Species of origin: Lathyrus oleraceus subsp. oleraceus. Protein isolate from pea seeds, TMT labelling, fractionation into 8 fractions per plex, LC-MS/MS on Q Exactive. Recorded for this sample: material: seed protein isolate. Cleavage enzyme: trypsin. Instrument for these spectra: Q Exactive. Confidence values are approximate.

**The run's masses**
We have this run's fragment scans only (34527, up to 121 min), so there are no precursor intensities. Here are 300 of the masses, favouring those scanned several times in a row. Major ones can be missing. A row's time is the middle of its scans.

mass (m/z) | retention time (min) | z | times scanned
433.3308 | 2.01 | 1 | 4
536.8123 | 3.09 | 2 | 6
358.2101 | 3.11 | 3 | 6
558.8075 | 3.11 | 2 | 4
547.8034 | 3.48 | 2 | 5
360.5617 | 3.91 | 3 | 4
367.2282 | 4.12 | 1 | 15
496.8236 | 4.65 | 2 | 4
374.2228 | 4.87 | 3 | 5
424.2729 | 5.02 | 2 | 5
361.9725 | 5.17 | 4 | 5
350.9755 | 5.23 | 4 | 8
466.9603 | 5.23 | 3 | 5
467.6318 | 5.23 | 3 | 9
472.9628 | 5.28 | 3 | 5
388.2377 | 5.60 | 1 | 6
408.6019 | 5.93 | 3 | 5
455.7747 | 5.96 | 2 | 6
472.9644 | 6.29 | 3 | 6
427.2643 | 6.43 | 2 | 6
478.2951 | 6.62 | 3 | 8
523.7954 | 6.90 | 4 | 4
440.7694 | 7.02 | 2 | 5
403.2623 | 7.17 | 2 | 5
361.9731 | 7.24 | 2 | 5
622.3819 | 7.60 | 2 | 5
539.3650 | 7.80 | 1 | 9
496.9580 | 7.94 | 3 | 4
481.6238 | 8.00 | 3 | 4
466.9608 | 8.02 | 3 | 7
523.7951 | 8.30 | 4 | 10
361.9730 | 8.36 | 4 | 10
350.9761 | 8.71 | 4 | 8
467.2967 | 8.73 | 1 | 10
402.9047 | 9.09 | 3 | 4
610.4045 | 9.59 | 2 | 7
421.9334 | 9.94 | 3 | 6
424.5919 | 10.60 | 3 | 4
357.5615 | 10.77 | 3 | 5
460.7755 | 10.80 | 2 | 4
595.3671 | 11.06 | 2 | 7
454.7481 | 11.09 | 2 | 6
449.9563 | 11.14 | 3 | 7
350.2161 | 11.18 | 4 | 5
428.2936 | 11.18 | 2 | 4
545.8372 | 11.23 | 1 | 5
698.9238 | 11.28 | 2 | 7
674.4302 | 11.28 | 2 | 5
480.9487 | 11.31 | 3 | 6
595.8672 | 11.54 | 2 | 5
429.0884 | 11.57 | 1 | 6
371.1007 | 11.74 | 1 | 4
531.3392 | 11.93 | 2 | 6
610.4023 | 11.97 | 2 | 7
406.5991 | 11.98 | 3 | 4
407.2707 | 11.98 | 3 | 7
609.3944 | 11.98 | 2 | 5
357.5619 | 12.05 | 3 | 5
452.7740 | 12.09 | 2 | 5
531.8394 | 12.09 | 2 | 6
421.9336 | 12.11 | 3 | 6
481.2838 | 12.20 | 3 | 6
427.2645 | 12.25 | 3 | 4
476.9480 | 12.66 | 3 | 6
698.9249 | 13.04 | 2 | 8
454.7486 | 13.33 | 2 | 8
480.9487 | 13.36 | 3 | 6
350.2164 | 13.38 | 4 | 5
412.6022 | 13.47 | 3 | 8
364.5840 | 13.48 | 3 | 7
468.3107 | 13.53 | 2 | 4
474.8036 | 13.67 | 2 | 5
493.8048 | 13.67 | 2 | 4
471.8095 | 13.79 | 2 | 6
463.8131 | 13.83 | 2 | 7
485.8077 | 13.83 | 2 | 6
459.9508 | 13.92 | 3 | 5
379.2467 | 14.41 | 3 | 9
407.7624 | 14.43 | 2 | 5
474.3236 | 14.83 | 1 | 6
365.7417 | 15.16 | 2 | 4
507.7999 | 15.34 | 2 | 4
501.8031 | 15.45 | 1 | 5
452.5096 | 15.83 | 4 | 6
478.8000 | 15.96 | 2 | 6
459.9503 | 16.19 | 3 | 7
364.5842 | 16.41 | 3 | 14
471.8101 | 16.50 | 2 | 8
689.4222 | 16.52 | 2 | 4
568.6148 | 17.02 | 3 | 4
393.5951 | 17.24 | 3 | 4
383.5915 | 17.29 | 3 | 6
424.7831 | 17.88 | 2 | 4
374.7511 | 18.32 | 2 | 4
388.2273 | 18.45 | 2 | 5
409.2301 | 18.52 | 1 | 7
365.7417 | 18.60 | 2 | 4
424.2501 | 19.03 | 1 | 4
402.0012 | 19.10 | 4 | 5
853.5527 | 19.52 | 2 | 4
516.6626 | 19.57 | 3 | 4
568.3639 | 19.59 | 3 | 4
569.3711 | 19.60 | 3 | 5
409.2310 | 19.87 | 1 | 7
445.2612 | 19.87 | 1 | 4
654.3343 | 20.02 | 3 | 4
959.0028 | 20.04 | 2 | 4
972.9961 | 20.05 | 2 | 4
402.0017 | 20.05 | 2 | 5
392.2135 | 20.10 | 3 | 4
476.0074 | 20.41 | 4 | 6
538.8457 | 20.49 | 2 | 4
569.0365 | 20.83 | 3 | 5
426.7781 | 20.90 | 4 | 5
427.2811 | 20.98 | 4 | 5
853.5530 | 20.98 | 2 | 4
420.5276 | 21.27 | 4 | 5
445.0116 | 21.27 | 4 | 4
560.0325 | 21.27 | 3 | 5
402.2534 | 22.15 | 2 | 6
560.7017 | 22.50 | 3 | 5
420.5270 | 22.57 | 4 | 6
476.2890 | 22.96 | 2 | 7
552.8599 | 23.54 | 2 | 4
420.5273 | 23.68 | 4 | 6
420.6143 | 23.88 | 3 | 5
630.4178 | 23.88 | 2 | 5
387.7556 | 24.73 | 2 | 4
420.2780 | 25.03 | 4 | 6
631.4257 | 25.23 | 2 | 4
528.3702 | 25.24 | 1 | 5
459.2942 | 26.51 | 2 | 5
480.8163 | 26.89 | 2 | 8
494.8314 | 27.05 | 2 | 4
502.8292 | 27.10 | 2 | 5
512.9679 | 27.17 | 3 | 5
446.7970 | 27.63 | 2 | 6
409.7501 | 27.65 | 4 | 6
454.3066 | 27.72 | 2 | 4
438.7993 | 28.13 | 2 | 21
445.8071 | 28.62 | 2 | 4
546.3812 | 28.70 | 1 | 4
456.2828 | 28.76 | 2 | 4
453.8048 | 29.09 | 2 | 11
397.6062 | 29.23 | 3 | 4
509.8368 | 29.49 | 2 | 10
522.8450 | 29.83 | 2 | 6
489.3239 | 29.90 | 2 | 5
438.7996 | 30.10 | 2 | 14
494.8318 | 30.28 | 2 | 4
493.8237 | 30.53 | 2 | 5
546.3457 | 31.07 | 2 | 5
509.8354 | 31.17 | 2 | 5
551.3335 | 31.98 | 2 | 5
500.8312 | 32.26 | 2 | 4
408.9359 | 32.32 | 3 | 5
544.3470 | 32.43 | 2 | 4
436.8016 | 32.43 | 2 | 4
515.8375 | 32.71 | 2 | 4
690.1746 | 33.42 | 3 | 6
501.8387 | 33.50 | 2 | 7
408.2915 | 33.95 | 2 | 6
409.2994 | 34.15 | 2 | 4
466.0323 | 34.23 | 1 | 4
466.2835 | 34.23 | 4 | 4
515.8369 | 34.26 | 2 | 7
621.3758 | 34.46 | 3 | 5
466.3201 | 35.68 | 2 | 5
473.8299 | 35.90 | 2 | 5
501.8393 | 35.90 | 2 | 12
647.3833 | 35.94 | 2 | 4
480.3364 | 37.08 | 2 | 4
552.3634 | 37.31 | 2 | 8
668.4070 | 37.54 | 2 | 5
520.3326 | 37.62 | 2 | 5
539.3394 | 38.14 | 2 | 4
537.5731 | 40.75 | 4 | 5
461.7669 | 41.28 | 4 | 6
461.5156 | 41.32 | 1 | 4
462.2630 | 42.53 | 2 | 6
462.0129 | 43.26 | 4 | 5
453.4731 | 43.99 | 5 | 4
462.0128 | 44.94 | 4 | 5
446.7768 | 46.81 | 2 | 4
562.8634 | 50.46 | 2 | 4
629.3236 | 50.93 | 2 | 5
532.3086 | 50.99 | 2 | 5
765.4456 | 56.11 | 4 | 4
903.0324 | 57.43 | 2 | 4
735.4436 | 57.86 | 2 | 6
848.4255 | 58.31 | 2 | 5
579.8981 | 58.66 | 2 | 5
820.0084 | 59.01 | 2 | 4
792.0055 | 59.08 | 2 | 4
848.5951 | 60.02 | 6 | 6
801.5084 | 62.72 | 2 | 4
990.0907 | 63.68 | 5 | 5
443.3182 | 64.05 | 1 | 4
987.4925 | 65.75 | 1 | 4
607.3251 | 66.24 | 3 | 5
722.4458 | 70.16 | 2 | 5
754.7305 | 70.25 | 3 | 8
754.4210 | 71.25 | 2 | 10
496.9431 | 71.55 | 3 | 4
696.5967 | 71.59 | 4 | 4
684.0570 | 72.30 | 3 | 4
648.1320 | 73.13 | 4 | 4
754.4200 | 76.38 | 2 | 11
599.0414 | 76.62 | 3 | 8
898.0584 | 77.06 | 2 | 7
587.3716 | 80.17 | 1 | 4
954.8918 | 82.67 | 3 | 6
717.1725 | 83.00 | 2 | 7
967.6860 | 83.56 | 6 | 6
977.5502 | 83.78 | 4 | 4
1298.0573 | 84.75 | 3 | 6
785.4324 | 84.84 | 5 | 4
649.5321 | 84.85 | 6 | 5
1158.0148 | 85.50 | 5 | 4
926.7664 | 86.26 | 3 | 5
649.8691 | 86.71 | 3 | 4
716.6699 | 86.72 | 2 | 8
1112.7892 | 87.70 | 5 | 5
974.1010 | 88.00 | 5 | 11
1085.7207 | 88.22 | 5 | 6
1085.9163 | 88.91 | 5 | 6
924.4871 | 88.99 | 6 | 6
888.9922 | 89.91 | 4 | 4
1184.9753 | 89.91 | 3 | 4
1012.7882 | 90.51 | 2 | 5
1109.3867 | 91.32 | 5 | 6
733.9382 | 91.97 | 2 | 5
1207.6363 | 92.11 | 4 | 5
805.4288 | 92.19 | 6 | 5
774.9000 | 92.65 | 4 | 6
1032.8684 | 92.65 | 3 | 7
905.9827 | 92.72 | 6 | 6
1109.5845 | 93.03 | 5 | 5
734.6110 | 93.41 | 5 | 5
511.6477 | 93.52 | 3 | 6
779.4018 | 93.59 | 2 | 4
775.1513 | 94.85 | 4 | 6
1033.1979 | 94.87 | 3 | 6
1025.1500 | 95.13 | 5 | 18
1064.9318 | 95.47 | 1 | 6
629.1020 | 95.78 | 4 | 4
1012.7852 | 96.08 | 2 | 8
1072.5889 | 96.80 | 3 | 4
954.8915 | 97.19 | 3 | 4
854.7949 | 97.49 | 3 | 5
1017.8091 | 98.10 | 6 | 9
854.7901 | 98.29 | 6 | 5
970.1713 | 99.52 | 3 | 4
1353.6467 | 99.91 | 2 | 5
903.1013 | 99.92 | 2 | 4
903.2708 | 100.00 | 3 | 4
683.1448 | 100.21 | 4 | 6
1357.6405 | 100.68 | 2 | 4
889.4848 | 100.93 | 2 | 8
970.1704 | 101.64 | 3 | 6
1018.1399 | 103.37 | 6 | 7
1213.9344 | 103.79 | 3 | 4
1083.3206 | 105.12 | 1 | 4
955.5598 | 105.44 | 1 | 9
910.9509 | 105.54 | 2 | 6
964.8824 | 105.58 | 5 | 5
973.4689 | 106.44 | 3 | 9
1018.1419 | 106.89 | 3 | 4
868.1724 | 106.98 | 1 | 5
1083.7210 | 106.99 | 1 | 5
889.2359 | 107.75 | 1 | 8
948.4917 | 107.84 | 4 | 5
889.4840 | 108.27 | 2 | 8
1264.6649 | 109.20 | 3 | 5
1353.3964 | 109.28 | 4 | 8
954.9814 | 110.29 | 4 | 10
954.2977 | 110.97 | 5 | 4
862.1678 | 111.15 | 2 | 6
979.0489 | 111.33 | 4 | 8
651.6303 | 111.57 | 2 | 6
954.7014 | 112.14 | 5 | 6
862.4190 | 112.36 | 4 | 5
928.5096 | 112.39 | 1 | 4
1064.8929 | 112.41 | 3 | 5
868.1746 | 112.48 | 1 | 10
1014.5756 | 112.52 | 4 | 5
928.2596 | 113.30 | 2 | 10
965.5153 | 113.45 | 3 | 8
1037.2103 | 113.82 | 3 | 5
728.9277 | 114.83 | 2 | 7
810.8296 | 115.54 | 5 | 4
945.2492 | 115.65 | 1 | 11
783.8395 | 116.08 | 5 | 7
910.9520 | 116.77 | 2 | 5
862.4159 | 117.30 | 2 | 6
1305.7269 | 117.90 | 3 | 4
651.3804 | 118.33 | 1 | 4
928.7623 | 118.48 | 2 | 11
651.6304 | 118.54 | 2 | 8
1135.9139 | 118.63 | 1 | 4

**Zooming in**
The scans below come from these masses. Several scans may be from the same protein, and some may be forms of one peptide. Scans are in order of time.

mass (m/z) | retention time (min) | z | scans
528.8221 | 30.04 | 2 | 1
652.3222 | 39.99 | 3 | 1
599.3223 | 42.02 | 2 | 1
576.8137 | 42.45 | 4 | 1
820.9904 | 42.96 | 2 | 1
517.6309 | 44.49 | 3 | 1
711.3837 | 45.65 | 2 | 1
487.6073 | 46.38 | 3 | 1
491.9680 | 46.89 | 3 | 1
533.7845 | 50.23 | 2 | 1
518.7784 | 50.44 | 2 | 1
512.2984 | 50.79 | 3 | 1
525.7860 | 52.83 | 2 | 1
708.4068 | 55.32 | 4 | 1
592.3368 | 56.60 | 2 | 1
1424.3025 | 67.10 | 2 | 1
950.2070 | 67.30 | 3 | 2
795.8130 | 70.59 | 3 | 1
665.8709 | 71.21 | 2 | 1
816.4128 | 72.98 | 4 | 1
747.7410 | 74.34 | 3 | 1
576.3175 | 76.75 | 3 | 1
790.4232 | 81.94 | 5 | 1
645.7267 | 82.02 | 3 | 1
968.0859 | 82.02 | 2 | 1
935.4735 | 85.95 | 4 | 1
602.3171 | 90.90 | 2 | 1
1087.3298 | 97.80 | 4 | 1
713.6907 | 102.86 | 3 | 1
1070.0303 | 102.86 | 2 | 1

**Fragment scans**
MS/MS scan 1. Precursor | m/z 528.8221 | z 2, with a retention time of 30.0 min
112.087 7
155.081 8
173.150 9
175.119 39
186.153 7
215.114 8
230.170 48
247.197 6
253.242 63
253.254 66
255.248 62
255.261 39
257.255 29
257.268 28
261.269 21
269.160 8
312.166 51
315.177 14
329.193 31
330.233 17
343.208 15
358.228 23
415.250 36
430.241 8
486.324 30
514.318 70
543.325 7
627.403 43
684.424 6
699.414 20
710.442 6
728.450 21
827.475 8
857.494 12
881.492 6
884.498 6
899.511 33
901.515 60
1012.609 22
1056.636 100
Best match: [TMT6plex]-QGVLTPGR
Confidence: 0.99
From: 40S ribosomal protein S6 (KIW84_072990, A0A9D4VMF3)
Labelled peaks: 175.119: y1, 329.193: y3, 430.241: y4, 543.325: y5, 699.414: y7, 358.228: b1, 415.250: b2, 514.318: b3, 627.403: b4, 728.450: b5, 215.114: y2-17, 312.166: y3-17, 710.442: b5-18, 330.233: a1, 486.324: a3, 1056.636: parent, 112.087: R-17 immonium, 230.170: tag ion

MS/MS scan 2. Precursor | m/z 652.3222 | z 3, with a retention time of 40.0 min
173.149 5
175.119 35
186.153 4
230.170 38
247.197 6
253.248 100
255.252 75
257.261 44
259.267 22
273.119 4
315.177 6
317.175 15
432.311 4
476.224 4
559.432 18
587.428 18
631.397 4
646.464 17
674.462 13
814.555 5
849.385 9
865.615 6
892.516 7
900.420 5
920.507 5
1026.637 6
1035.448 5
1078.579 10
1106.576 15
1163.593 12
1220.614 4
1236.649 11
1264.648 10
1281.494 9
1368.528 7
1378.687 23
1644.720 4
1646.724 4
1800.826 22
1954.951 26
Best match: [+229.1629]-K[+229.1629]SPC[+45.9877]GEGTNTWDR
Confidence: 0.90
From: 40S ribosomal protein S20-2 (KIW84_032392, A0A9D4XT03)
Labelled peaks: 175.119: y1, 476.224: y3, 849.385: y7, 1035.448: y9, 1281.494: y11, 1368.528: y12, 587.428: b1, 674.462: b2, 920.507: b4, 1106.576: b6, 1163.593: b7, 1264.648: b8, 1378.687: b9, 273.119: y2-17, 559.432: a1, 646.464: a2, 892.516: a4, 1078.579: a6, 1236.649: a8, 1954.951: parent, 230.170: tag ion

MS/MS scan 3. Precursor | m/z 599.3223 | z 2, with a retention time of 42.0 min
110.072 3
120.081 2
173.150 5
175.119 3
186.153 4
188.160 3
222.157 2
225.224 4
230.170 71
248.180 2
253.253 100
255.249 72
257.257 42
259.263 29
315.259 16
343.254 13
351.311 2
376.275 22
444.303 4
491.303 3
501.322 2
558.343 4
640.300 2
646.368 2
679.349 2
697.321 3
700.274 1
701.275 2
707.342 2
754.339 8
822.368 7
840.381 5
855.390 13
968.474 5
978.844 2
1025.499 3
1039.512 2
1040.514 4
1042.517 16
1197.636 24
Best match: [+229.1629]-ITGGC[+45.9877]DK[+229.1629]
Confidence: 0.90
From: 40S ribosomal protein S6 (KIW84_072990, A0A9D4VMF3)
Labelled peaks: 376.275: y1, 491.303: y2, 640.300: y3, 697.321: y4, 754.339: y5, 855.390: y6, 343.254: b1, 444.303: b2, 501.322: b3, 558.343: b4, 707.342: b5, 822.368: b6, 315.259: a1, 679.349: a5, 1197.636: parent, 230.170: tag ion

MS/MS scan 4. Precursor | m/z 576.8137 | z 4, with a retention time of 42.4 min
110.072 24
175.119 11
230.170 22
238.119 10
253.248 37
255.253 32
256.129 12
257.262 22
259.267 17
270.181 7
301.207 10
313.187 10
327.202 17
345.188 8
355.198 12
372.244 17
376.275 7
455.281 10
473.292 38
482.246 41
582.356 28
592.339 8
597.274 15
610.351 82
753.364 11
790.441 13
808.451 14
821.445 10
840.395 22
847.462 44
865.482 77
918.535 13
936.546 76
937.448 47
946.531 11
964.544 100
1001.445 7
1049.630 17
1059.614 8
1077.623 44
Best match: [TMT6plex]-AATHPTGVIILPSGVDHSM[Oxidation]R
Confidence: 0.99
From: Sucrose-phosphatase (KIW84_062492, A0A9D4W606)
Labelled peaks: 175.119: y1, 1001.445: y9, 301.207: b1, 372.244: b2, 473.292: b3, 610.351: b4, 808.451: b6, 964.544: b8, 1077.623: b9, 345.188: y3-64, 482.246: y4-64, 597.274: y5-64, 753.364: y7-64, 840.395: y8-64, 937.448: y9-64, 455.281: b3-18, 592.339: b4-18, 790.441: b6-18, 847.462: b7-18, 946.531: b8-18, 1059.614: b9-18, 582.356: a4, 936.546: a8, 1049.630: a9, 238.119: int(PTG-18), 256.129: int(PTG), 270.181: int(GVI), 355.198: int(PTGV), 110.072: H immonium, 230.170: tag ion

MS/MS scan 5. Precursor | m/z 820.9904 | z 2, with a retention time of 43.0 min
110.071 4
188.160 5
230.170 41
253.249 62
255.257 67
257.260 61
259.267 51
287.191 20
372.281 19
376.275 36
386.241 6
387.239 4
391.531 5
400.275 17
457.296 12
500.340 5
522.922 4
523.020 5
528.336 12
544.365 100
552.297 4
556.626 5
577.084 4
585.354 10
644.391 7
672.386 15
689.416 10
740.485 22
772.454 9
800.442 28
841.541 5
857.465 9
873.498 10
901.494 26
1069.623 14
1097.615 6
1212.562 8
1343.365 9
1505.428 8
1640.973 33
Best match: [TMT6plex]-GIGAGSQTPVPAK[TMT6plex]
Confidence: 0.99
From: Histone deacetylase hdt1 (KIW84_074497, A0A9D4VRF6)
Labelled peaks: 376.275: y1, 544.365: y3, 740.485: y5, 841.541: y6, 287.191: b1, 400.275: b2, 457.296: b3, 528.336: b4, 585.354: b5, 672.386: b6, 800.442: b7, 901.494: b8, 1097.615: b10, 372.281: a2, 500.340: a4, 644.391: a6, 772.454: a7, 873.498: a8, 1069.623: a10, 1640.973: parent, 230.170: tag ion

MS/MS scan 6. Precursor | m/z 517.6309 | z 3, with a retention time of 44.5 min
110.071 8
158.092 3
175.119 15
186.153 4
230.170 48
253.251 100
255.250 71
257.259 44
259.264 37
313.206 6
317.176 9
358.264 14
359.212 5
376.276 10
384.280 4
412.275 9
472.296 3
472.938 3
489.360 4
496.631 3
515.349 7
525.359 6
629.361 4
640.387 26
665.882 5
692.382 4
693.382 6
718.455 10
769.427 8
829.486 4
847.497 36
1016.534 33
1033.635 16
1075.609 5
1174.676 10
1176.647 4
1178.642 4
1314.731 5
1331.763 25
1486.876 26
Best match: [TMT6plex]-M[Oxidation]VLDEWK[TMT6plex]R
Confidence: 0.90
From: Elongation factor 1-gamma (KIW84_040009, A0A9D4X517)
Labelled peaks: 175.119: y1, 718.455: y3, 847.497: y4, 1075.609: y6, 1174.676: y7, 158.092: y1-17, 515.349: y2-17, 829.486: y4-18, 412.275: b2-64, 525.359: b3-64, 640.387: b4-64, 769.427: b5-64, 230.170: tag ion

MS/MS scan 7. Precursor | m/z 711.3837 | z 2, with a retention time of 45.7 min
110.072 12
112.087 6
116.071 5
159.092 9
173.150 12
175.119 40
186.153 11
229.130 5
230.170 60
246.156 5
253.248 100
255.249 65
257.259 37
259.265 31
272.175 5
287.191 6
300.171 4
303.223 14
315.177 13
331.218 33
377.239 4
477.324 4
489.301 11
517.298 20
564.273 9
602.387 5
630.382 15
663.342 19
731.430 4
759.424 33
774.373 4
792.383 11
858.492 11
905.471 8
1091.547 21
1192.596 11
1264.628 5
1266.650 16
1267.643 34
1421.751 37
Best match: [TMT6plex]-TWIEVSGSSAR
Confidence: 0.99
From: Protein transport protein Sec61 subunit alpha (KIW84_044095, A0A9D4XHE8)
Labelled peaks: 175.119: y1, 246.156: y2, 564.273: y6, 663.342: y7, 792.383: y8, 905.471: y9, 1091.547: y10, 331.218: b1, 517.298: b2, 630.382: b3, 759.424: b4, 858.492: b5, 229.130: y2-17, 315.177: y3-18, 774.373: y8-18, 303.223: a1, 489.301: a2, 602.387: a3, 731.430: a4, 1421.751: parent, 112.087: R-17 immonium, 159.092: W immonium, 230.170: tag ion

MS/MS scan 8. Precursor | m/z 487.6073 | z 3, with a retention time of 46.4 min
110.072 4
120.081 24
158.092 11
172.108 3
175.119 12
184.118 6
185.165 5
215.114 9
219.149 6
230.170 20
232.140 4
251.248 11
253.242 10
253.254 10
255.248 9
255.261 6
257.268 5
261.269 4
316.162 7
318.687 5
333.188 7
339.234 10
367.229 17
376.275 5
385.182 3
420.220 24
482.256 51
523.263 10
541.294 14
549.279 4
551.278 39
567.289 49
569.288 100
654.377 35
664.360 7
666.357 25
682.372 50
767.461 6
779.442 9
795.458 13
Best match: [TMT6plex]-HDSLLVFSTGR
Confidence: 0.99
From: Sucrose-phosphatase (KIW84_062492, A0A9D4W606)
Labelled peaks: 175.119: y1, 232.140: y2, 333.188: y3, 420.220: y4, 567.289: y5, 666.357: y6, 779.442: y7, 367.229: b1, 184.118: b1^2+, 482.256: b2, 569.288: b3, 682.372: b4, 795.458: b5, 158.092: y1-17, 215.114: y2-17, 316.162: y3-17, 549.279: y5-18, 551.278: b3-18, 664.360: b4-18, 339.234: a1, 541.294: a3, 654.377: a4, 767.461: a5, 110.072: H immonium, 120.081: F immonium, 230.170: tag ion

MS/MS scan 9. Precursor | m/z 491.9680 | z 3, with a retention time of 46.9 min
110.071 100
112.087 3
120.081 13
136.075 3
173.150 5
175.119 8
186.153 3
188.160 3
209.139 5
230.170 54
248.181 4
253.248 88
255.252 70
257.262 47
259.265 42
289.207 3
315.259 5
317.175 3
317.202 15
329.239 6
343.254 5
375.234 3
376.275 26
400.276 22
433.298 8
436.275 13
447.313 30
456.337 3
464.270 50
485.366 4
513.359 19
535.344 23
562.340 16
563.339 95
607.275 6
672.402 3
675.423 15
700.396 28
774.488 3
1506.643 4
Best match: [TMT6plex]-SFVHVIDAK[TMT6plex]
Confidence: 0.99
From: Carotenoid 9,10(9',10')-cleavage dioxygenase 1 (CCD1, Q8LP17)
Labelled peaks: 376.275: y1, 447.313: y2, 562.340: y3, 675.423: y4, 774.488: y5, 317.202: b1, 464.270: b2, 563.339: b3, 700.396: b4, 289.207: a1, 436.275: a2, 535.344: a3, 672.402: a4, 110.071: H immonium, 120.081: F immonium, 230.170: tag ion

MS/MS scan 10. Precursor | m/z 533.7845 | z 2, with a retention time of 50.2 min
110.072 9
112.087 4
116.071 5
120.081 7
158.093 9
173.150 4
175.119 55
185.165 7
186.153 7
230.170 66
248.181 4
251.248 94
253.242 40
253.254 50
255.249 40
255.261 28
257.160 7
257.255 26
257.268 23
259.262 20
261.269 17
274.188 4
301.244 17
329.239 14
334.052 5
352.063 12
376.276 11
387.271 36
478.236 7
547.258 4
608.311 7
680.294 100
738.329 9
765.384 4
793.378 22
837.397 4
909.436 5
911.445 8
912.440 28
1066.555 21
Best match: [+229.1629]-VC[+45.9877]SDLVR
Confidence: 0.90
From: a variant or close relative of 40S ribosomal protein S20-2 (KIW84_032392, A0A9D4XT03)
Labelled peaks: 175.119: y1, 274.188: y2, 387.271: y3, 738.329: y6, 329.239: b1, 478.236: b2, 680.294: b4, 793.378: b5, 158.093: y1-17, 257.160: y2-17, 547.258: b3-18, 301.244: a1, 765.384: a5, 1066.555: parent, 334.052: int(C[+45.9877]SD-18), 352.063: int(C[+45.9877]SD), 112.087: R-17 immonium, 230.170: tag ion

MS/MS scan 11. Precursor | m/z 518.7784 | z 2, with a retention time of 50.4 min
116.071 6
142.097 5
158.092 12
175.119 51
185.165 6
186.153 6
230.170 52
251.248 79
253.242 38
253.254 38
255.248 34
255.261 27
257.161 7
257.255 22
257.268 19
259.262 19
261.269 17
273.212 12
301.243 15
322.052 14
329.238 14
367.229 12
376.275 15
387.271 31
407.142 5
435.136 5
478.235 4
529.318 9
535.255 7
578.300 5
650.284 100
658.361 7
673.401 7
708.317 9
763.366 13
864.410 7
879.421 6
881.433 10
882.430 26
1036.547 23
Best match: [+229.1629]-VC[+45.9877]GDLVR
Confidence: 0.90
From: 40S ribosomal protein S20-2 (KIW84_032392, A0A9D4XT03)
Labelled peaks: 175.119: y1, 387.271: y3, 708.317: y6, 329.238: b1, 478.235: b2, 535.255: b3, 650.284: b4, 763.366: b5, 158.092: y1-17, 257.161: y2-17, 301.243: a1, 1036.547: parent, 322.052: int(C[+45.9877]GD), 435.136: int(C[+45.9877]GDL), 230.170: tag ion

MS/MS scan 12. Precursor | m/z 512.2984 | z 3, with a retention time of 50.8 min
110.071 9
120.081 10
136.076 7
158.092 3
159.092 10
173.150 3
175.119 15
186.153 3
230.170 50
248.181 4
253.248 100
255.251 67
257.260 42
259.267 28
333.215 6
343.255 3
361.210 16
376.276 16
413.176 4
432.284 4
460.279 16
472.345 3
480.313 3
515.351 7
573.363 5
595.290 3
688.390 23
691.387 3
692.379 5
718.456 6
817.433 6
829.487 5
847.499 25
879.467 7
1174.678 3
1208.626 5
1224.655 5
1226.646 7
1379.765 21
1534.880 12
Relative to scan 6, this peptide measures about 16.00 Da lighter. The peaks in common include that scan's y1, y3, y4 and y7.
Best match: [TMT6plex]-MVLDEWK[TMT6plex]R
Confidence: 0.99
From: Elongation factor 1-gamma (KIW84_040009, A0A9D4X517)
Labelled peaks: 175.119: y1, 718.456: y3, 847.499: y4, 1174.678: y7, 361.210: b1, 460.279: b2, 573.363: b3, 688.390: b4, 817.433: b5, 158.092: y1-17, 515.351: y2-17, 829.487: y4-18, 333.215: a1, 432.284: a2, 1534.880: parent, 159.092: W immonium, 230.170: tag ion

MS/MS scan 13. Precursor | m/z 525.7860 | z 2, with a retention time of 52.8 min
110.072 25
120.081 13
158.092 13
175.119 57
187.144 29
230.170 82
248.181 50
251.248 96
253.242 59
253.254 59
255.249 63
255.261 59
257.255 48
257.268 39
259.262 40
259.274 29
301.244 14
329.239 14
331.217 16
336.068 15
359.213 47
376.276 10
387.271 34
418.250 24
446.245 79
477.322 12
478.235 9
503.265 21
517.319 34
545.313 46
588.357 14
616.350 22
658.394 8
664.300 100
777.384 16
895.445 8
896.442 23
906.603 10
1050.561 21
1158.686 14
Best match: [+229.1629]-VC[+45.9877]ADLVR
Confidence: 0.90
From: a variant or close relative of 40S ribosomal protein S20-2 (KIW84_032392, A0A9D4XT03)
Labelled peaks: 175.119: y1, 387.271: y3, 329.239: b1, 478.235: b2, 664.300: b4, 777.384: b5, 158.092: y1-17, 301.244: a1, 1050.561: parent, 230.170: tag ion

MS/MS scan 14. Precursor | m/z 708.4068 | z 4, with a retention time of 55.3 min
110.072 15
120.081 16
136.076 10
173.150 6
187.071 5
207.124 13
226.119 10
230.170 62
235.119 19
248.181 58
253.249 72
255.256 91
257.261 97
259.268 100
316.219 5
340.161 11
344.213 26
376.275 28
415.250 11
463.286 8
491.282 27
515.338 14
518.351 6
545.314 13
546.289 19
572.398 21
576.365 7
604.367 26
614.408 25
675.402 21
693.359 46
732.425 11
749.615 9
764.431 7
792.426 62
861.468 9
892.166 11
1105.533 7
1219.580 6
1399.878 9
Best match: [TMT6plex]-NFLAGEEDNVISQ[Ammonia-loss]IQK[TMT6plex]QVK[TMT6plex]
Confidence: 0.25
Close rivals: [TMT6plex]-NFLAGEEDNVISQIQK[TMT6plex]Q[Ammonia-loss]VK[TMT6plex] (0.25); [TMT6plex]-NFLAGEEDNVISQIQ[Ammonia-loss]K[TMT6plex]QVK[TMT6plex] (0.25); none of these (0.25)
The fragments leave the site open.
From: Provicilin (P02855), if the peptide is right
Labelled peaks (top candidate): 376.275: y1, 1399.878: y8, 344.213: b1, 491.282: b2, 604.367: b3, 675.402: b4, 732.425: b5, 861.468: b6, 1105.533: b8, 1219.580: b9, 316.219: a1, 463.286: a2, 120.081: F immonium, 230.170: tag ion

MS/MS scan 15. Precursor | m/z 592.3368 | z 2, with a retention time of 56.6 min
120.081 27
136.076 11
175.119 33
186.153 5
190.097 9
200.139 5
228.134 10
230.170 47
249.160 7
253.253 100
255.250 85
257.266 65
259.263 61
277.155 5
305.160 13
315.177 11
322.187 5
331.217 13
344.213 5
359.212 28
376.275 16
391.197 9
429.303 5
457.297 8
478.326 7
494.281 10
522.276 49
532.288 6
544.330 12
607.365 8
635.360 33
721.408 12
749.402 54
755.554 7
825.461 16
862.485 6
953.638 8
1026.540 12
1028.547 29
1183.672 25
Best match: [TMT6plex]-EYINIFR
Confidence: 0.99
From: Sucrose-phosphatase (KIW84_062492, A0A9D4W606)
Labelled peaks: 175.119: y1, 322.187: y2, 825.461: y6, 359.212: b1, 522.276: b2, 635.360: b3, 749.402: b4, 862.485: b5, 305.160: y2-17, 532.288: y4-17, 331.217: a1, 494.281: a2, 607.365: a3, 721.408: a4, 1183.672: parent, 391.197: int(YIN), 120.081: F immonium, 136.076: Y immonium, 230.170: tag ion

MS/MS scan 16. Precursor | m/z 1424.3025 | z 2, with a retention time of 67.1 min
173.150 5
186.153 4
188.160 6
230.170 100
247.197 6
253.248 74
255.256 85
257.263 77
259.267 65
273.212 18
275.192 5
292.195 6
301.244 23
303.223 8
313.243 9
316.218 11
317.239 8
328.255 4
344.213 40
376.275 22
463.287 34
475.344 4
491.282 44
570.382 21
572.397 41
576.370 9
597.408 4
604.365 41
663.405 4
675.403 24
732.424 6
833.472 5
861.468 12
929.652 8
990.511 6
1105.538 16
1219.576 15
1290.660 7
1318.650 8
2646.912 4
Best match: [TMT6plex]-NFLAGEEDNVISQIQK[TMT6plex]QVK[TMT6plex]
Confidence: 0.90
From: Provicilin (P02855)
Labelled peaks: 376.275: y1, 475.344: y2, 344.213: b1, 491.282: b2, 604.365: b3, 675.403: b4, 732.424: b5, 861.468: b6, 990.511: b7, 1105.538: b8, 1219.576: b9, 1318.650: b10, 316.218: a1, 463.287: a2, 576.370: a3, 833.472: a6, 1290.660: a10, 230.170: tag ion

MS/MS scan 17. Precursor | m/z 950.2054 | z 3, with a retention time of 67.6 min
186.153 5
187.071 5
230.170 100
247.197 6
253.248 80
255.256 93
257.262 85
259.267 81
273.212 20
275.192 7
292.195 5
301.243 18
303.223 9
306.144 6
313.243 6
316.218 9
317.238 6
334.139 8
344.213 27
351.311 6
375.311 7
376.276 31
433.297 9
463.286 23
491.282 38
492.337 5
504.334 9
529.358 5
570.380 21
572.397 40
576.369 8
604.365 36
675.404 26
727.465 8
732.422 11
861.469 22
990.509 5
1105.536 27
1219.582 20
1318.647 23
Best match: [TMT6plex]-NFLAGEEDNVISQ[Deamidated]IQK[TMT6plex]QVK[TMT6plex]
Confidence: 0.30
Close rivals: [TMT6plex]-NFLAGEEDNVISQIQ[Deamidated]K[TMT6plex]QVK[TMT6plex] (0.25); [TMT6plex]-NFLAGEEDNVISQIQK[TMT6plex]Q[Deamidated]VK[TMT6plex] (0.15); [TMT6plex]-NFLAGEEDNVISQIQK[TMT6plex]QVK[TMT6plex] with an M+1 precursor (0.15)
The extra dalton could be deamidation or an isotope peak.
From: Provicilin (P02855)
Labelled peaks (top candidate): 376.276: y1, 344.213: b1, 491.282: b2, 604.365: b3, 675.404: b4, 732.422: b5, 861.469: b6, 990.509: b7, 1105.536: b8, 1219.582: b9, 1318.647: b10, 316.218: a1, 463.286: a2, 576.369: a3, 727.465: int(IQK[TMT6plex]Q), 230.170: tag ion

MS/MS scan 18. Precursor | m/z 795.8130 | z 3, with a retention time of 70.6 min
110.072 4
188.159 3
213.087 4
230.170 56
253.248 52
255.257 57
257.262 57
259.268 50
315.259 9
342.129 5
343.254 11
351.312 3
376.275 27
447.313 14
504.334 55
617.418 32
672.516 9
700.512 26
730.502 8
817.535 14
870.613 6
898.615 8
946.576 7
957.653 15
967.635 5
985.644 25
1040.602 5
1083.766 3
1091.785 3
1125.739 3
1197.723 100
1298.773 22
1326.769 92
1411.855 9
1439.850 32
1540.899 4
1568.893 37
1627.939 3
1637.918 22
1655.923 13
Best match: [TMT6plex]-IK[TMT6plex]PTSPDELESLLGAK[TMT6plex]
Confidence: 0.99
From: Glycine cleavage system H protein, mitochondrial (GDCSH, P16048)
Labelled peaks: 376.275: y1, 447.313: y2, 504.334: y3, 617.418: y4, 730.502: y5, 817.535: y6, 946.576: y7, 343.254: b1, 700.512: b2, 898.615: b4, 985.644: b5, 1197.723: b7, 1326.769: b8, 1439.850: b9, 1568.893: b10, 1655.923: b11, 967.635: b5-18, 1637.918: b11-18, 315.259: a1, 672.516: a2, 870.613: a4, 957.653: a5, 1298.773: a8, 1411.855: a9, 1540.899: a10, 1627.939: a11, 213.087: int(PD), 342.129: int(PDE), 230.170: tag ion

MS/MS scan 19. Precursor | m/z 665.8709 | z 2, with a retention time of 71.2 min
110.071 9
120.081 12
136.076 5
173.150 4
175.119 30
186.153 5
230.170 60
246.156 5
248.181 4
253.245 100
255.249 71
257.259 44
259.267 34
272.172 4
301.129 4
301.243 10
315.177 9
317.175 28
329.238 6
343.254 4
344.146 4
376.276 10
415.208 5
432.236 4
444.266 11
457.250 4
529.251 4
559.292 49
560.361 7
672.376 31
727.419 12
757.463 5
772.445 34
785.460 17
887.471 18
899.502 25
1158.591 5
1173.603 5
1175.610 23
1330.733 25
Best match: [TMT6plex]-VDDLLNWAR
Confidence: 0.99
From: NADH:ubiquinone oxidoreductase-like 20kDa subunit domain-containing protein (KIW84_051285, A0A9D4WLS1)
Labelled peaks: 175.119: y1, 246.156: y2, 432.236: y3, 772.445: y6, 887.471: y7, 329.238: b1, 444.266: b2, 559.292: b3, 672.376: b4, 785.460: b5, 899.502: b6, 415.208: y3-17, 529.251: y4-17, 301.243: a1, 757.463: a5, 1330.733: parent, 344.146: int(DDL), 230.170: tag ion

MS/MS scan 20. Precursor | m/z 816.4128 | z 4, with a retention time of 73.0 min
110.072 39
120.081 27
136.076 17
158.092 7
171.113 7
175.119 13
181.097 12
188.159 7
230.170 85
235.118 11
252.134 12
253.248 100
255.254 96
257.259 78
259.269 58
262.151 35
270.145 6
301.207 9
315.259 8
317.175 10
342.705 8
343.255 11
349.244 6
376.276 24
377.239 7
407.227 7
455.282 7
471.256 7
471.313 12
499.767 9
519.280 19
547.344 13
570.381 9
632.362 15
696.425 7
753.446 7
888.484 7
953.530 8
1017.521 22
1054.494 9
Best match: [TMT6plex]-AM[Oxidation]ALQGAEILFYPTAIGSEPHDQSIDSR
Confidence: 0.90
From: N-carbamoylputrescine amidase (KIW84_014776, A0A9D5BNQ5)
Labelled peaks: 175.119: y1, 262.151: y2, 1054.494: y9, 301.207: b1, 519.280: b3, 632.362: b4, 888.484: b7, 1017.521: b8, 158.092: y1-17, 455.282: b3-64, 696.425: b5-64, 753.446: b6-64, 953.530: b8-64, 252.134: int(PTA-18), 270.145: int(PTA), 110.072: H immonium, 120.081: F immonium, 136.076: Y immonium, 230.170: tag ion

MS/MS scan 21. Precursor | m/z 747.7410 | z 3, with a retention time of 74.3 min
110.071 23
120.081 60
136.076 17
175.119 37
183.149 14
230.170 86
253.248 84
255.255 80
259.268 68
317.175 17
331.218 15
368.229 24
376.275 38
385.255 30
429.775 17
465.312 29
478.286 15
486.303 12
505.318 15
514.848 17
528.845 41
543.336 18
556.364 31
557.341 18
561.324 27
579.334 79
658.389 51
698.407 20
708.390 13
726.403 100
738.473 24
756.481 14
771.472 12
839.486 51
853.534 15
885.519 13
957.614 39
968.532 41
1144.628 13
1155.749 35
Best match: [TMT6plex]-TFTFLEEGTTNITATPIR
Confidence: 0.99
From: NAP1- protein 2 (KIW84_041672, A0A9D4XAW5)
Labelled peaks: 175.119: y1, 385.255: y3, 486.303: y4, 557.341: y5, 658.389: y6, 771.472: y7, 885.519: y8, 1144.628: y11, 331.218: b1, 478.286: b2, 579.334: b3, 726.403: b4, 839.486: b5, 968.532: b6, 368.229: y3-17, 561.324: b3-18, 708.390: b4-18, 698.407: a4, 120.081: F immonium, 230.170: tag ion

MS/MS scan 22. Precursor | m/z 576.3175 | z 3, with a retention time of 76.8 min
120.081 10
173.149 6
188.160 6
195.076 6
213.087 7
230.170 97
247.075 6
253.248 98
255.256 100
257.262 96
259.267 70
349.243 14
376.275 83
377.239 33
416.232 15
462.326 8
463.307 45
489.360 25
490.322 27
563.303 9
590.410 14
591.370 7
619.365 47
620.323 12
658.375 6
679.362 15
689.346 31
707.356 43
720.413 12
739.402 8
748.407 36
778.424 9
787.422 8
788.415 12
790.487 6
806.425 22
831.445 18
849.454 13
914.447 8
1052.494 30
Best match: [TMT6plex]-ADFGSVMDVLSK[TMT6plex]
Confidence: 0.90
From: threonine synthase (KIW84_058014, A0A9D4X2Q2)
Labelled peaks: 376.275: y1, 463.307: y2, 790.487: y5, 416.232: b2, 563.303: b3, 620.323: b4, 707.356: b5, 806.425: b6, 1052.494: b8, 689.346: b5-18, 788.415: b6-18, 679.362: a5, 778.424: a6, 120.081: F immonium, 230.170: tag ion

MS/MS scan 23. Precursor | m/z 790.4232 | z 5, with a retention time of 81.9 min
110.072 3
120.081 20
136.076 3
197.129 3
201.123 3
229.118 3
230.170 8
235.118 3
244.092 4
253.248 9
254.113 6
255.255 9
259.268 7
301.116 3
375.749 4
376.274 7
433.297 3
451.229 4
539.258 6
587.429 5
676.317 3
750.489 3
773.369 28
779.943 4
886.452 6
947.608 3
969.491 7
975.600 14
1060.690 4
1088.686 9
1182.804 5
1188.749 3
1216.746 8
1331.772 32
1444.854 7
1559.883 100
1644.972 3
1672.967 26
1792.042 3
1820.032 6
Best match: [TMT6plex]-NPQLQDLDIFVNYVEIK[TMT6plex]EGSLWLPHYNSR with an M+2 precursor
Confidence: 0.20
Close rivals: [TMT6plex]-NPQLQDLDIFVN[Deamidated]YVEIK[TMT6plex]EGSLWLPHYNSR with an M+1 precursor (0.20); [TMT6plex]-N[Deamidated]PQLQDLDIFVNYVEIK[TMT6plex]EGSLWLPHYNSR with an M+1 precursor (0.10); none of these (0.50)
The extra dalton could be deamidation or an isotope peak.
From: Provicilin (P02855), if the peptide is right
Labelled peaks (top candidate): 539.258: y4, 676.317: y5, 773.369: y6, 886.452: y7, 110.072: H immonium, 120.081: F immonium, 136.076: Y immonium, 230.170: tag ion

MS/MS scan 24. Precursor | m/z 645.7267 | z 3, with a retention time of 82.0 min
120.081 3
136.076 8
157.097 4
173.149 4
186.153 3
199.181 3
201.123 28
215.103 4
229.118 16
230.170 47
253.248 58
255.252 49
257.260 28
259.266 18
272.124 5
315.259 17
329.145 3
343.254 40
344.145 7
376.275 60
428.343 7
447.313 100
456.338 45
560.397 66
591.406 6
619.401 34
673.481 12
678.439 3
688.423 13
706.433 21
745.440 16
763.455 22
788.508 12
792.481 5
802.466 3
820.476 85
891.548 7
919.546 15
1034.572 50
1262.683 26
Best match: [TMT6plex]-IIYSGGVDLDILAK[TMT6plex]
Confidence: 0.99
From: Sucrose-phosphatase (KIW84_062492, A0A9D4W606)
Labelled peaks: 376.275: y1, 447.313: y2, 560.397: y3, 673.481: y4, 788.508: y5, 343.254: b1, 456.338: b2, 619.401: b3, 706.433: b4, 763.455: b5, 820.476: b6, 919.546: b7, 1034.572: b8, 1262.683: b10, 688.423: b4-18, 745.440: b5-18, 802.466: b6-18, 315.259: a1, 428.343: a2, 591.406: a3, 678.439: a4, 792.481: a6, 891.548: a7, 157.097: int(GV), 201.123: int(DL-28), 215.103: int(VD), 229.118: int(DL), 272.124: int(GVD), 329.145: int(GGVD), 344.145: int(DLD), 136.076: Y immonium, 230.170: tag ion

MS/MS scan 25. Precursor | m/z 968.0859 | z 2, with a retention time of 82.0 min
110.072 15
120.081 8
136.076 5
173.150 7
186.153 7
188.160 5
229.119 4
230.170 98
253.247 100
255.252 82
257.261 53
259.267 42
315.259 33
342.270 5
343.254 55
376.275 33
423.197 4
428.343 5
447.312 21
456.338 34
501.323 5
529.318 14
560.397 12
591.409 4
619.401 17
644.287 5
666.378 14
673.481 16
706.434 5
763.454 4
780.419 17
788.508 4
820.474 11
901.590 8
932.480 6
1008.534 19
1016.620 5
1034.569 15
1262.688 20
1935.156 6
Same neutral mass as scan 24, at another charge and at about the same time. Recurring here: scan 24's b6, b8, b10, y1, y2, y3, y4 and y5.
Best match: [TMT6plex]-IIYSGGVDLDILAK[TMT6plex]
Confidence: 0.99
From: Sucrose-phosphatase (KIW84_062492, A0A9D4W606)
Labelled peaks: 376.275: y1, 447.312: y2, 560.397: y3, 673.481: y4, 788.508: y5, 901.590: y6, 1016.620: y7, 343.254: b1, 456.338: b2, 619.401: b3, 706.434: b4, 763.454: b5, 820.474: b6, 1034.569: b8, 1262.688: b10, 315.259: a1, 428.343: a2, 591.409: a3, 1935.156: parent, 136.076: Y immonium, 230.170: tag ion

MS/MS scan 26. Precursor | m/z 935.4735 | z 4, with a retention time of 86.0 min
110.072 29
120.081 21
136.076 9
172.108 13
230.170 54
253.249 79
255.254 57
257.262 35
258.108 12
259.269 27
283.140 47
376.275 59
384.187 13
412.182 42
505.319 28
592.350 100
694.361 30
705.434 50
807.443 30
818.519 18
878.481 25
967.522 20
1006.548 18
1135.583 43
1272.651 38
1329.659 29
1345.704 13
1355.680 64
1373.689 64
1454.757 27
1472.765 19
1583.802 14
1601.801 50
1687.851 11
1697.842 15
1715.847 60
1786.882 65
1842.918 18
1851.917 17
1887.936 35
Best match: [+229.1629]-DVSYIAQEHTVENATPGQEIVNFC[+45.9877]LLSEK[+229.1629]
Confidence: 0.90
From: Sucrose-phosphatase (KIW84_062492, A0A9D4W606)
Labelled peaks: 376.275: y1, 505.319: y2, 592.350: y3, 705.434: y4, 818.519: y5, 967.522: y6, 1697.842: y28^2+, 694.361: b4, 807.443: b5, 878.481: b6, 1006.548: b7, 1135.583: b8, 1272.651: b9, 1373.689: b10, 1472.765: b11, 1601.801: b12, 1715.847: b13, 1786.882: b14, 1887.936: b15, 1355.680: b10-18, 1454.757: b11-18, 1583.802: b12-18, 1345.704: a10, 1687.851: a13, 258.108: int(QE), 283.140: int(PGQ), 384.187: int(NATP), 412.182: int(PGQE), 110.072: H immonium, 120.081: F immonium, 136.076: Y immonium, 230.170: tag ion

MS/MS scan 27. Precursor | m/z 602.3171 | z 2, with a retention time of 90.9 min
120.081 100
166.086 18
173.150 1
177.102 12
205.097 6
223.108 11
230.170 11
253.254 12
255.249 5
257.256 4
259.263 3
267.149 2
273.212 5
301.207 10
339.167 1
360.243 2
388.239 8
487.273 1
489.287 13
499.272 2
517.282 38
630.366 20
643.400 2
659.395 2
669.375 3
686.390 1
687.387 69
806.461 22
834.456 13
Best match: [TMT6plex]-ASELGFFGF
Confidence: 0.99
From: Protein transport protein Sec61 subunit alpha (KIW84_044095, A0A9D4XHE8)
Labelled peaks: 166.086: y1, 223.108: y2, 301.207: b1, 388.239: b2, 517.282: b3, 630.366: b4, 687.387: b5, 834.456: b6, 205.097: y2-18, 499.272: b3-18, 669.375: b5-18, 273.212: a1, 360.243: a2, 489.287: a3, 659.395: a5, 806.461: a6, 120.081: F immonium, 230.170: tag ion

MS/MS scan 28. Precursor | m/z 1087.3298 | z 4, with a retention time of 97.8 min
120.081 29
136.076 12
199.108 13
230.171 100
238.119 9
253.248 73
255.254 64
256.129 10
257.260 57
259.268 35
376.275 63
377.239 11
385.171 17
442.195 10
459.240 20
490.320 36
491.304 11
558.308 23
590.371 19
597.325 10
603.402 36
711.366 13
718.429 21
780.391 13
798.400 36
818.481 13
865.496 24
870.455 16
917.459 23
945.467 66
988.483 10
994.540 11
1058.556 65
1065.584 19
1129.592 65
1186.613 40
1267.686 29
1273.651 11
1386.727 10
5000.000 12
Best match: [TMT6plex]-FYGNSFIAGPTGEIVSVADDK[TMT6plex]EEAVLIAEFDLNK[TMT6plex]
Confidence: 0.90
From: N-carbamoylputrescine amidase (KIW84_014776, A0A9D5BNQ5)
Labelled peaks: 376.275: y1, 490.320: y2, 603.402: y3, 718.429: y4, 865.496: y5, 994.540: y6, 1065.584: y7, 377.239: b1, 597.325: b3, 711.366: b4, 798.400: b5, 945.467: b6, 1058.556: b7, 1129.592: b8, 1186.613: b9, 780.391: b5-18, 199.108: int(PT), 238.119: int(GPT-18), 256.129: int(GPT), 385.171: int(PTGE), 120.081: F immonium, 136.076: Y immonium, 230.171: tag ion

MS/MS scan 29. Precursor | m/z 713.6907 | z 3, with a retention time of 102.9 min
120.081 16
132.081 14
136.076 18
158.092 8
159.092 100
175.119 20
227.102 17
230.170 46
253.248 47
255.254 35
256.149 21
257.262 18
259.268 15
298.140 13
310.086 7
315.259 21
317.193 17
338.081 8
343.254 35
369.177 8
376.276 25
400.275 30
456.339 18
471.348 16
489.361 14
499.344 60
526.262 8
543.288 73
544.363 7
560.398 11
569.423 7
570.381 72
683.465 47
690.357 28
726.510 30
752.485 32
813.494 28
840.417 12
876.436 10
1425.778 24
Best match: [+229.1629]-IGVAIC[+45.9877]WDQWFPEAAR with an M+2 precursor
Confidence: 0.90
From: N-carbamoylputrescine amidase (KIW84_014776, A0A9D5BNQ5)
Labelled peaks: 175.119: y1, 317.193: y3, 543.288: y5, 690.357: y6, 876.436: y7, 343.254: b1, 400.275: b2, 499.344: b3, 570.381: b4, 683.465: b5, 158.092: y1-17, 526.262: y5-17, 315.259: a1, 471.348: a3, 227.102: int(PE), 298.140: int(PEA), 369.177: int(PEAA), 120.081: F immonium, 159.092: W immonium, 230.170: tag ion

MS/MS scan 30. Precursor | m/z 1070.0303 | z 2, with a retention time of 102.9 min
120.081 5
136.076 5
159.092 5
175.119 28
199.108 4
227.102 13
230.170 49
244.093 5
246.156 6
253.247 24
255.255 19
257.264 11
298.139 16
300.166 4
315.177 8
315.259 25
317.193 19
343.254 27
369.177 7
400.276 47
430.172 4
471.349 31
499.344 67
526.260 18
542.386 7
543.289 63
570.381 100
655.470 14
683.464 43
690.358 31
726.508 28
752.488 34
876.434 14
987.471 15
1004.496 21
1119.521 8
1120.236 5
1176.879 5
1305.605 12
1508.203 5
Best match: [+229.1629]-IGVAIC[+45.9877]WDQWFPEAAR with an M+2 precursor
Confidence: 0.90
From: N-carbamoylputrescine amidase (KIW84_014776, A0A9D5BNQ5)
Labelled peaks: 175.119: y1, 246.156: y2, 317.193: y3, 543.289: y5, 690.358: y6, 876.434: y7, 1004.496: y8, 1119.521: y9, 1305.605: y10, 343.254: b1, 400.276: b2, 499.344: b3, 570.381: b4, 683.464: b5, 300.166: y3-17, 526.260: y5-17, 987.471: y8-17, 315.259: a1, 471.349: a3, 542.386: a4, 655.470: a5, 199.108: int(PE-28), 227.102: int(PE), 244.093: int(DQ), 298.139: int(PEA), 369.177: int(PEAA), 430.172: int(WDQ), 120.081: F immonium, 159.092: W immonium, 230.170: tag ion

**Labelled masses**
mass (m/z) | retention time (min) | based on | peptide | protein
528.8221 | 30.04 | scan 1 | [TMT6plex]-QGVLTPGR | 40S ribosomal protein S6 (A0A9D4VMF3)
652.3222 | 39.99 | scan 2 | [+229.1629]-K[+229.1629]SPC[+45.9877]GEGTNTWDR | 40S ribosomal protein S20-2 (A0A9D4XT03)
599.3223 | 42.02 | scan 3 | [+229.1629]-ITGGC[+45.9877]DK[+229.1629] | 40S ribosomal protein S6 (A0A9D4VMF3)
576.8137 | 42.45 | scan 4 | [TMT6plex]-AATHPTGVIILPSGVDHSM[Oxidation]R | Sucrose-phosphatase (A0A9D4W606)
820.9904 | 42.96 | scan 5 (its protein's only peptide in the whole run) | [TMT6plex]-GIGAGSQTPVPAK[TMT6plex] | Histone deacetylase hdt1 (A0A9D4VRF6) (rests on one peptide)
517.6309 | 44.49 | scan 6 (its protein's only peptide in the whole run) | [TMT6plex]-M[Oxidation]VLDEWK[TMT6plex]R | Elongation factor 1-gamma (A0A9D4X517) (rests on one peptide)
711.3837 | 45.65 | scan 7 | [TMT6plex]-TWIEVSGSSAR | Protein transport protein Sec61 subunit alpha (A0A9D4XHE8)
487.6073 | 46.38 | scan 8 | [TMT6plex]-HDSLLVFSTGR | Sucrose-phosphatase (A0A9D4W606)
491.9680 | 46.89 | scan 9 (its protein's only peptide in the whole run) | [TMT6plex]-SFVHVIDAK[TMT6plex] | CCD1 (rests on one peptide)
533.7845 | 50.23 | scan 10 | [+229.1629]-VC[+45.9877]SDLVR | a variant or close relative of 40S ribosomal protein S20-2 (A0A9D4XT03)
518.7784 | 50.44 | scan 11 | [+229.1629]-VC[+45.9877]GDLVR | 40S ribosomal protein S20-2 (A0A9D4XT03)
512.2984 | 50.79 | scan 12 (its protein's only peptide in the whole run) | [TMT6plex]-MVLDEWK[TMT6plex]R | Elongation factor 1-gamma (A0A9D4X517) (rests on one peptide)
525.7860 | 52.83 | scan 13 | [+229.1629]-VC[+45.9877]ADLVR | a variant or close relative of 40S ribosomal protein S20-2 (A0A9D4XT03)
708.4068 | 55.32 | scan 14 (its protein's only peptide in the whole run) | [TMT6plex]-NFLAGEEDNVISQ[Ammonia-loss]IQK[TMT6plex]QVK[TMT6plex] (only a guess) | Provicilin (P02855), if the peptide is right (rests on one peptide)
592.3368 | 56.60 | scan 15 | [TMT6plex]-EYINIFR | Sucrose-phosphatase (A0A9D4W606)
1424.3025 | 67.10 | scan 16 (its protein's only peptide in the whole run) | [TMT6plex]-NFLAGEEDNVISQIQK[TMT6plex]QVK[TMT6plex] | Provicilin (P02855) (rests on one peptide)
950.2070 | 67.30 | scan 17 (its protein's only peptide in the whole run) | [TMT6plex]-NFLAGEEDNVISQ[Deamidated]IQK[TMT6plex]QVK[TMT6plex] (uncertain) | Provicilin (P02855) (rests on one peptide)
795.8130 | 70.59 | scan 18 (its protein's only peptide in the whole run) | [TMT6plex]-IK[TMT6plex]PTSPDELESLLGAK[TMT6plex] | GDCSH (rests on one peptide)
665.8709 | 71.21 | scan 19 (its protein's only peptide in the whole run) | [TMT6plex]-VDDLLNWAR | NADH:ubiquinone oxidoreductase-like 20kDa subunit domain-containing protein (A0A9D4WLS1) (rests on one peptide)
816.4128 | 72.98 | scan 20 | [TMT6plex]-AM[Oxidation]ALQGAEILFYPTAIGSEPHDQSIDSR | N-carbamoylputrescine amidase (A0A9D5BNQ5)
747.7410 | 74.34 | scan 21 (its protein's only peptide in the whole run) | [TMT6plex]-TFTFLEEGTTNITATPIR | NAP1- protein 2 (A0A9D4XAW5) (rests on one peptide)
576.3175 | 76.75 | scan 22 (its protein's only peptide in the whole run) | [TMT6plex]-ADFGSVMDVLSK[TMT6plex] | threonine synthase (A0A9D4X2Q2) (rests on one peptide)
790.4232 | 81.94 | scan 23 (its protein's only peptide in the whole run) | [TMT6plex]-NPQLQDLDIFVNYVEIK[TMT6plex]EGSLWLPHYNSR with an M+2 precursor (only a guess) | Provicilin (P02855), if the peptide is right (rests on one peptide)
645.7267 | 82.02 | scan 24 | [TMT6plex]-IIYSGGVDLDILAK[TMT6plex] | Sucrose-phosphatase (A0A9D4W606)
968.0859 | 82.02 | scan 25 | [TMT6plex]-IIYSGGVDLDILAK[TMT6plex] | Sucrose-phosphatase (A0A9D4W606)
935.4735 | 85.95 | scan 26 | [+229.1629]-DVSYIAQEHTVENATPGQEIVNFC[+45.9877]LLSEK[+229.1629] | Sucrose-phosphatase (A0A9D4W606)
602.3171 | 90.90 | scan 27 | [TMT6plex]-ASELGFFGF | Protein transport protein Sec61 subunit alpha (A0A9D4XHE8)
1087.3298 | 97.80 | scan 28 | [TMT6plex]-FYGNSFIAGPTGEIVSVADDK[TMT6plex]EEAVLIAEFDLNK[TMT6plex] | N-carbamoylputrescine amidase (A0A9D5BNQ5)
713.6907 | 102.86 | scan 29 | [+229.1629]-IGVAIC[+45.9877]WDQWFPEAAR with an M+2 precursor | N-carbamoylputrescine amidase (A0A9D5BNQ5)
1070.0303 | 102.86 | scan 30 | [+229.1629]-IGVAIC[+45.9877]WDQWFPEAAR with an M+2 precursor | N-carbamoylputrescine amidase (A0A9D5BNQ5)

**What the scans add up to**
- Scans 1 and 3: 2 peptides of 40S ribosomal protein S6 (KIW84_072990, A0A9D4VMF3). These scans cover residues 52-58 and 65-72 of its 249 residues.
- Scans 2, 10, 11 and 13: 4 peptides of 40S ribosomal protein S20-2 (KIW84_032392, A0A9D4XT03) or of its close relatives.
- Scans 4, 8, 15, 24, 25 and 26: 5 peptides of Sucrose-phosphatase (KIW84_062492, A0A9D4W606). These scans cover residues 44-54, 159-172, 269-297 and 315-341 of its 419 residues.
- Scans 7 and 27: 2 peptides of Protein transport protein Sec61 subunit alpha (KIW84_044095, A0A9D4XHE8). These scans cover residues 380-390 and 468-476 of its 476 residues.
- Scans 20, 28, 29 and 30: 3 peptides of N-carbamoylputrescine amidase (KIW84_014776, A0A9D5BNQ5). These scans cover residues 152-195 and 235-268 of its 299 residues.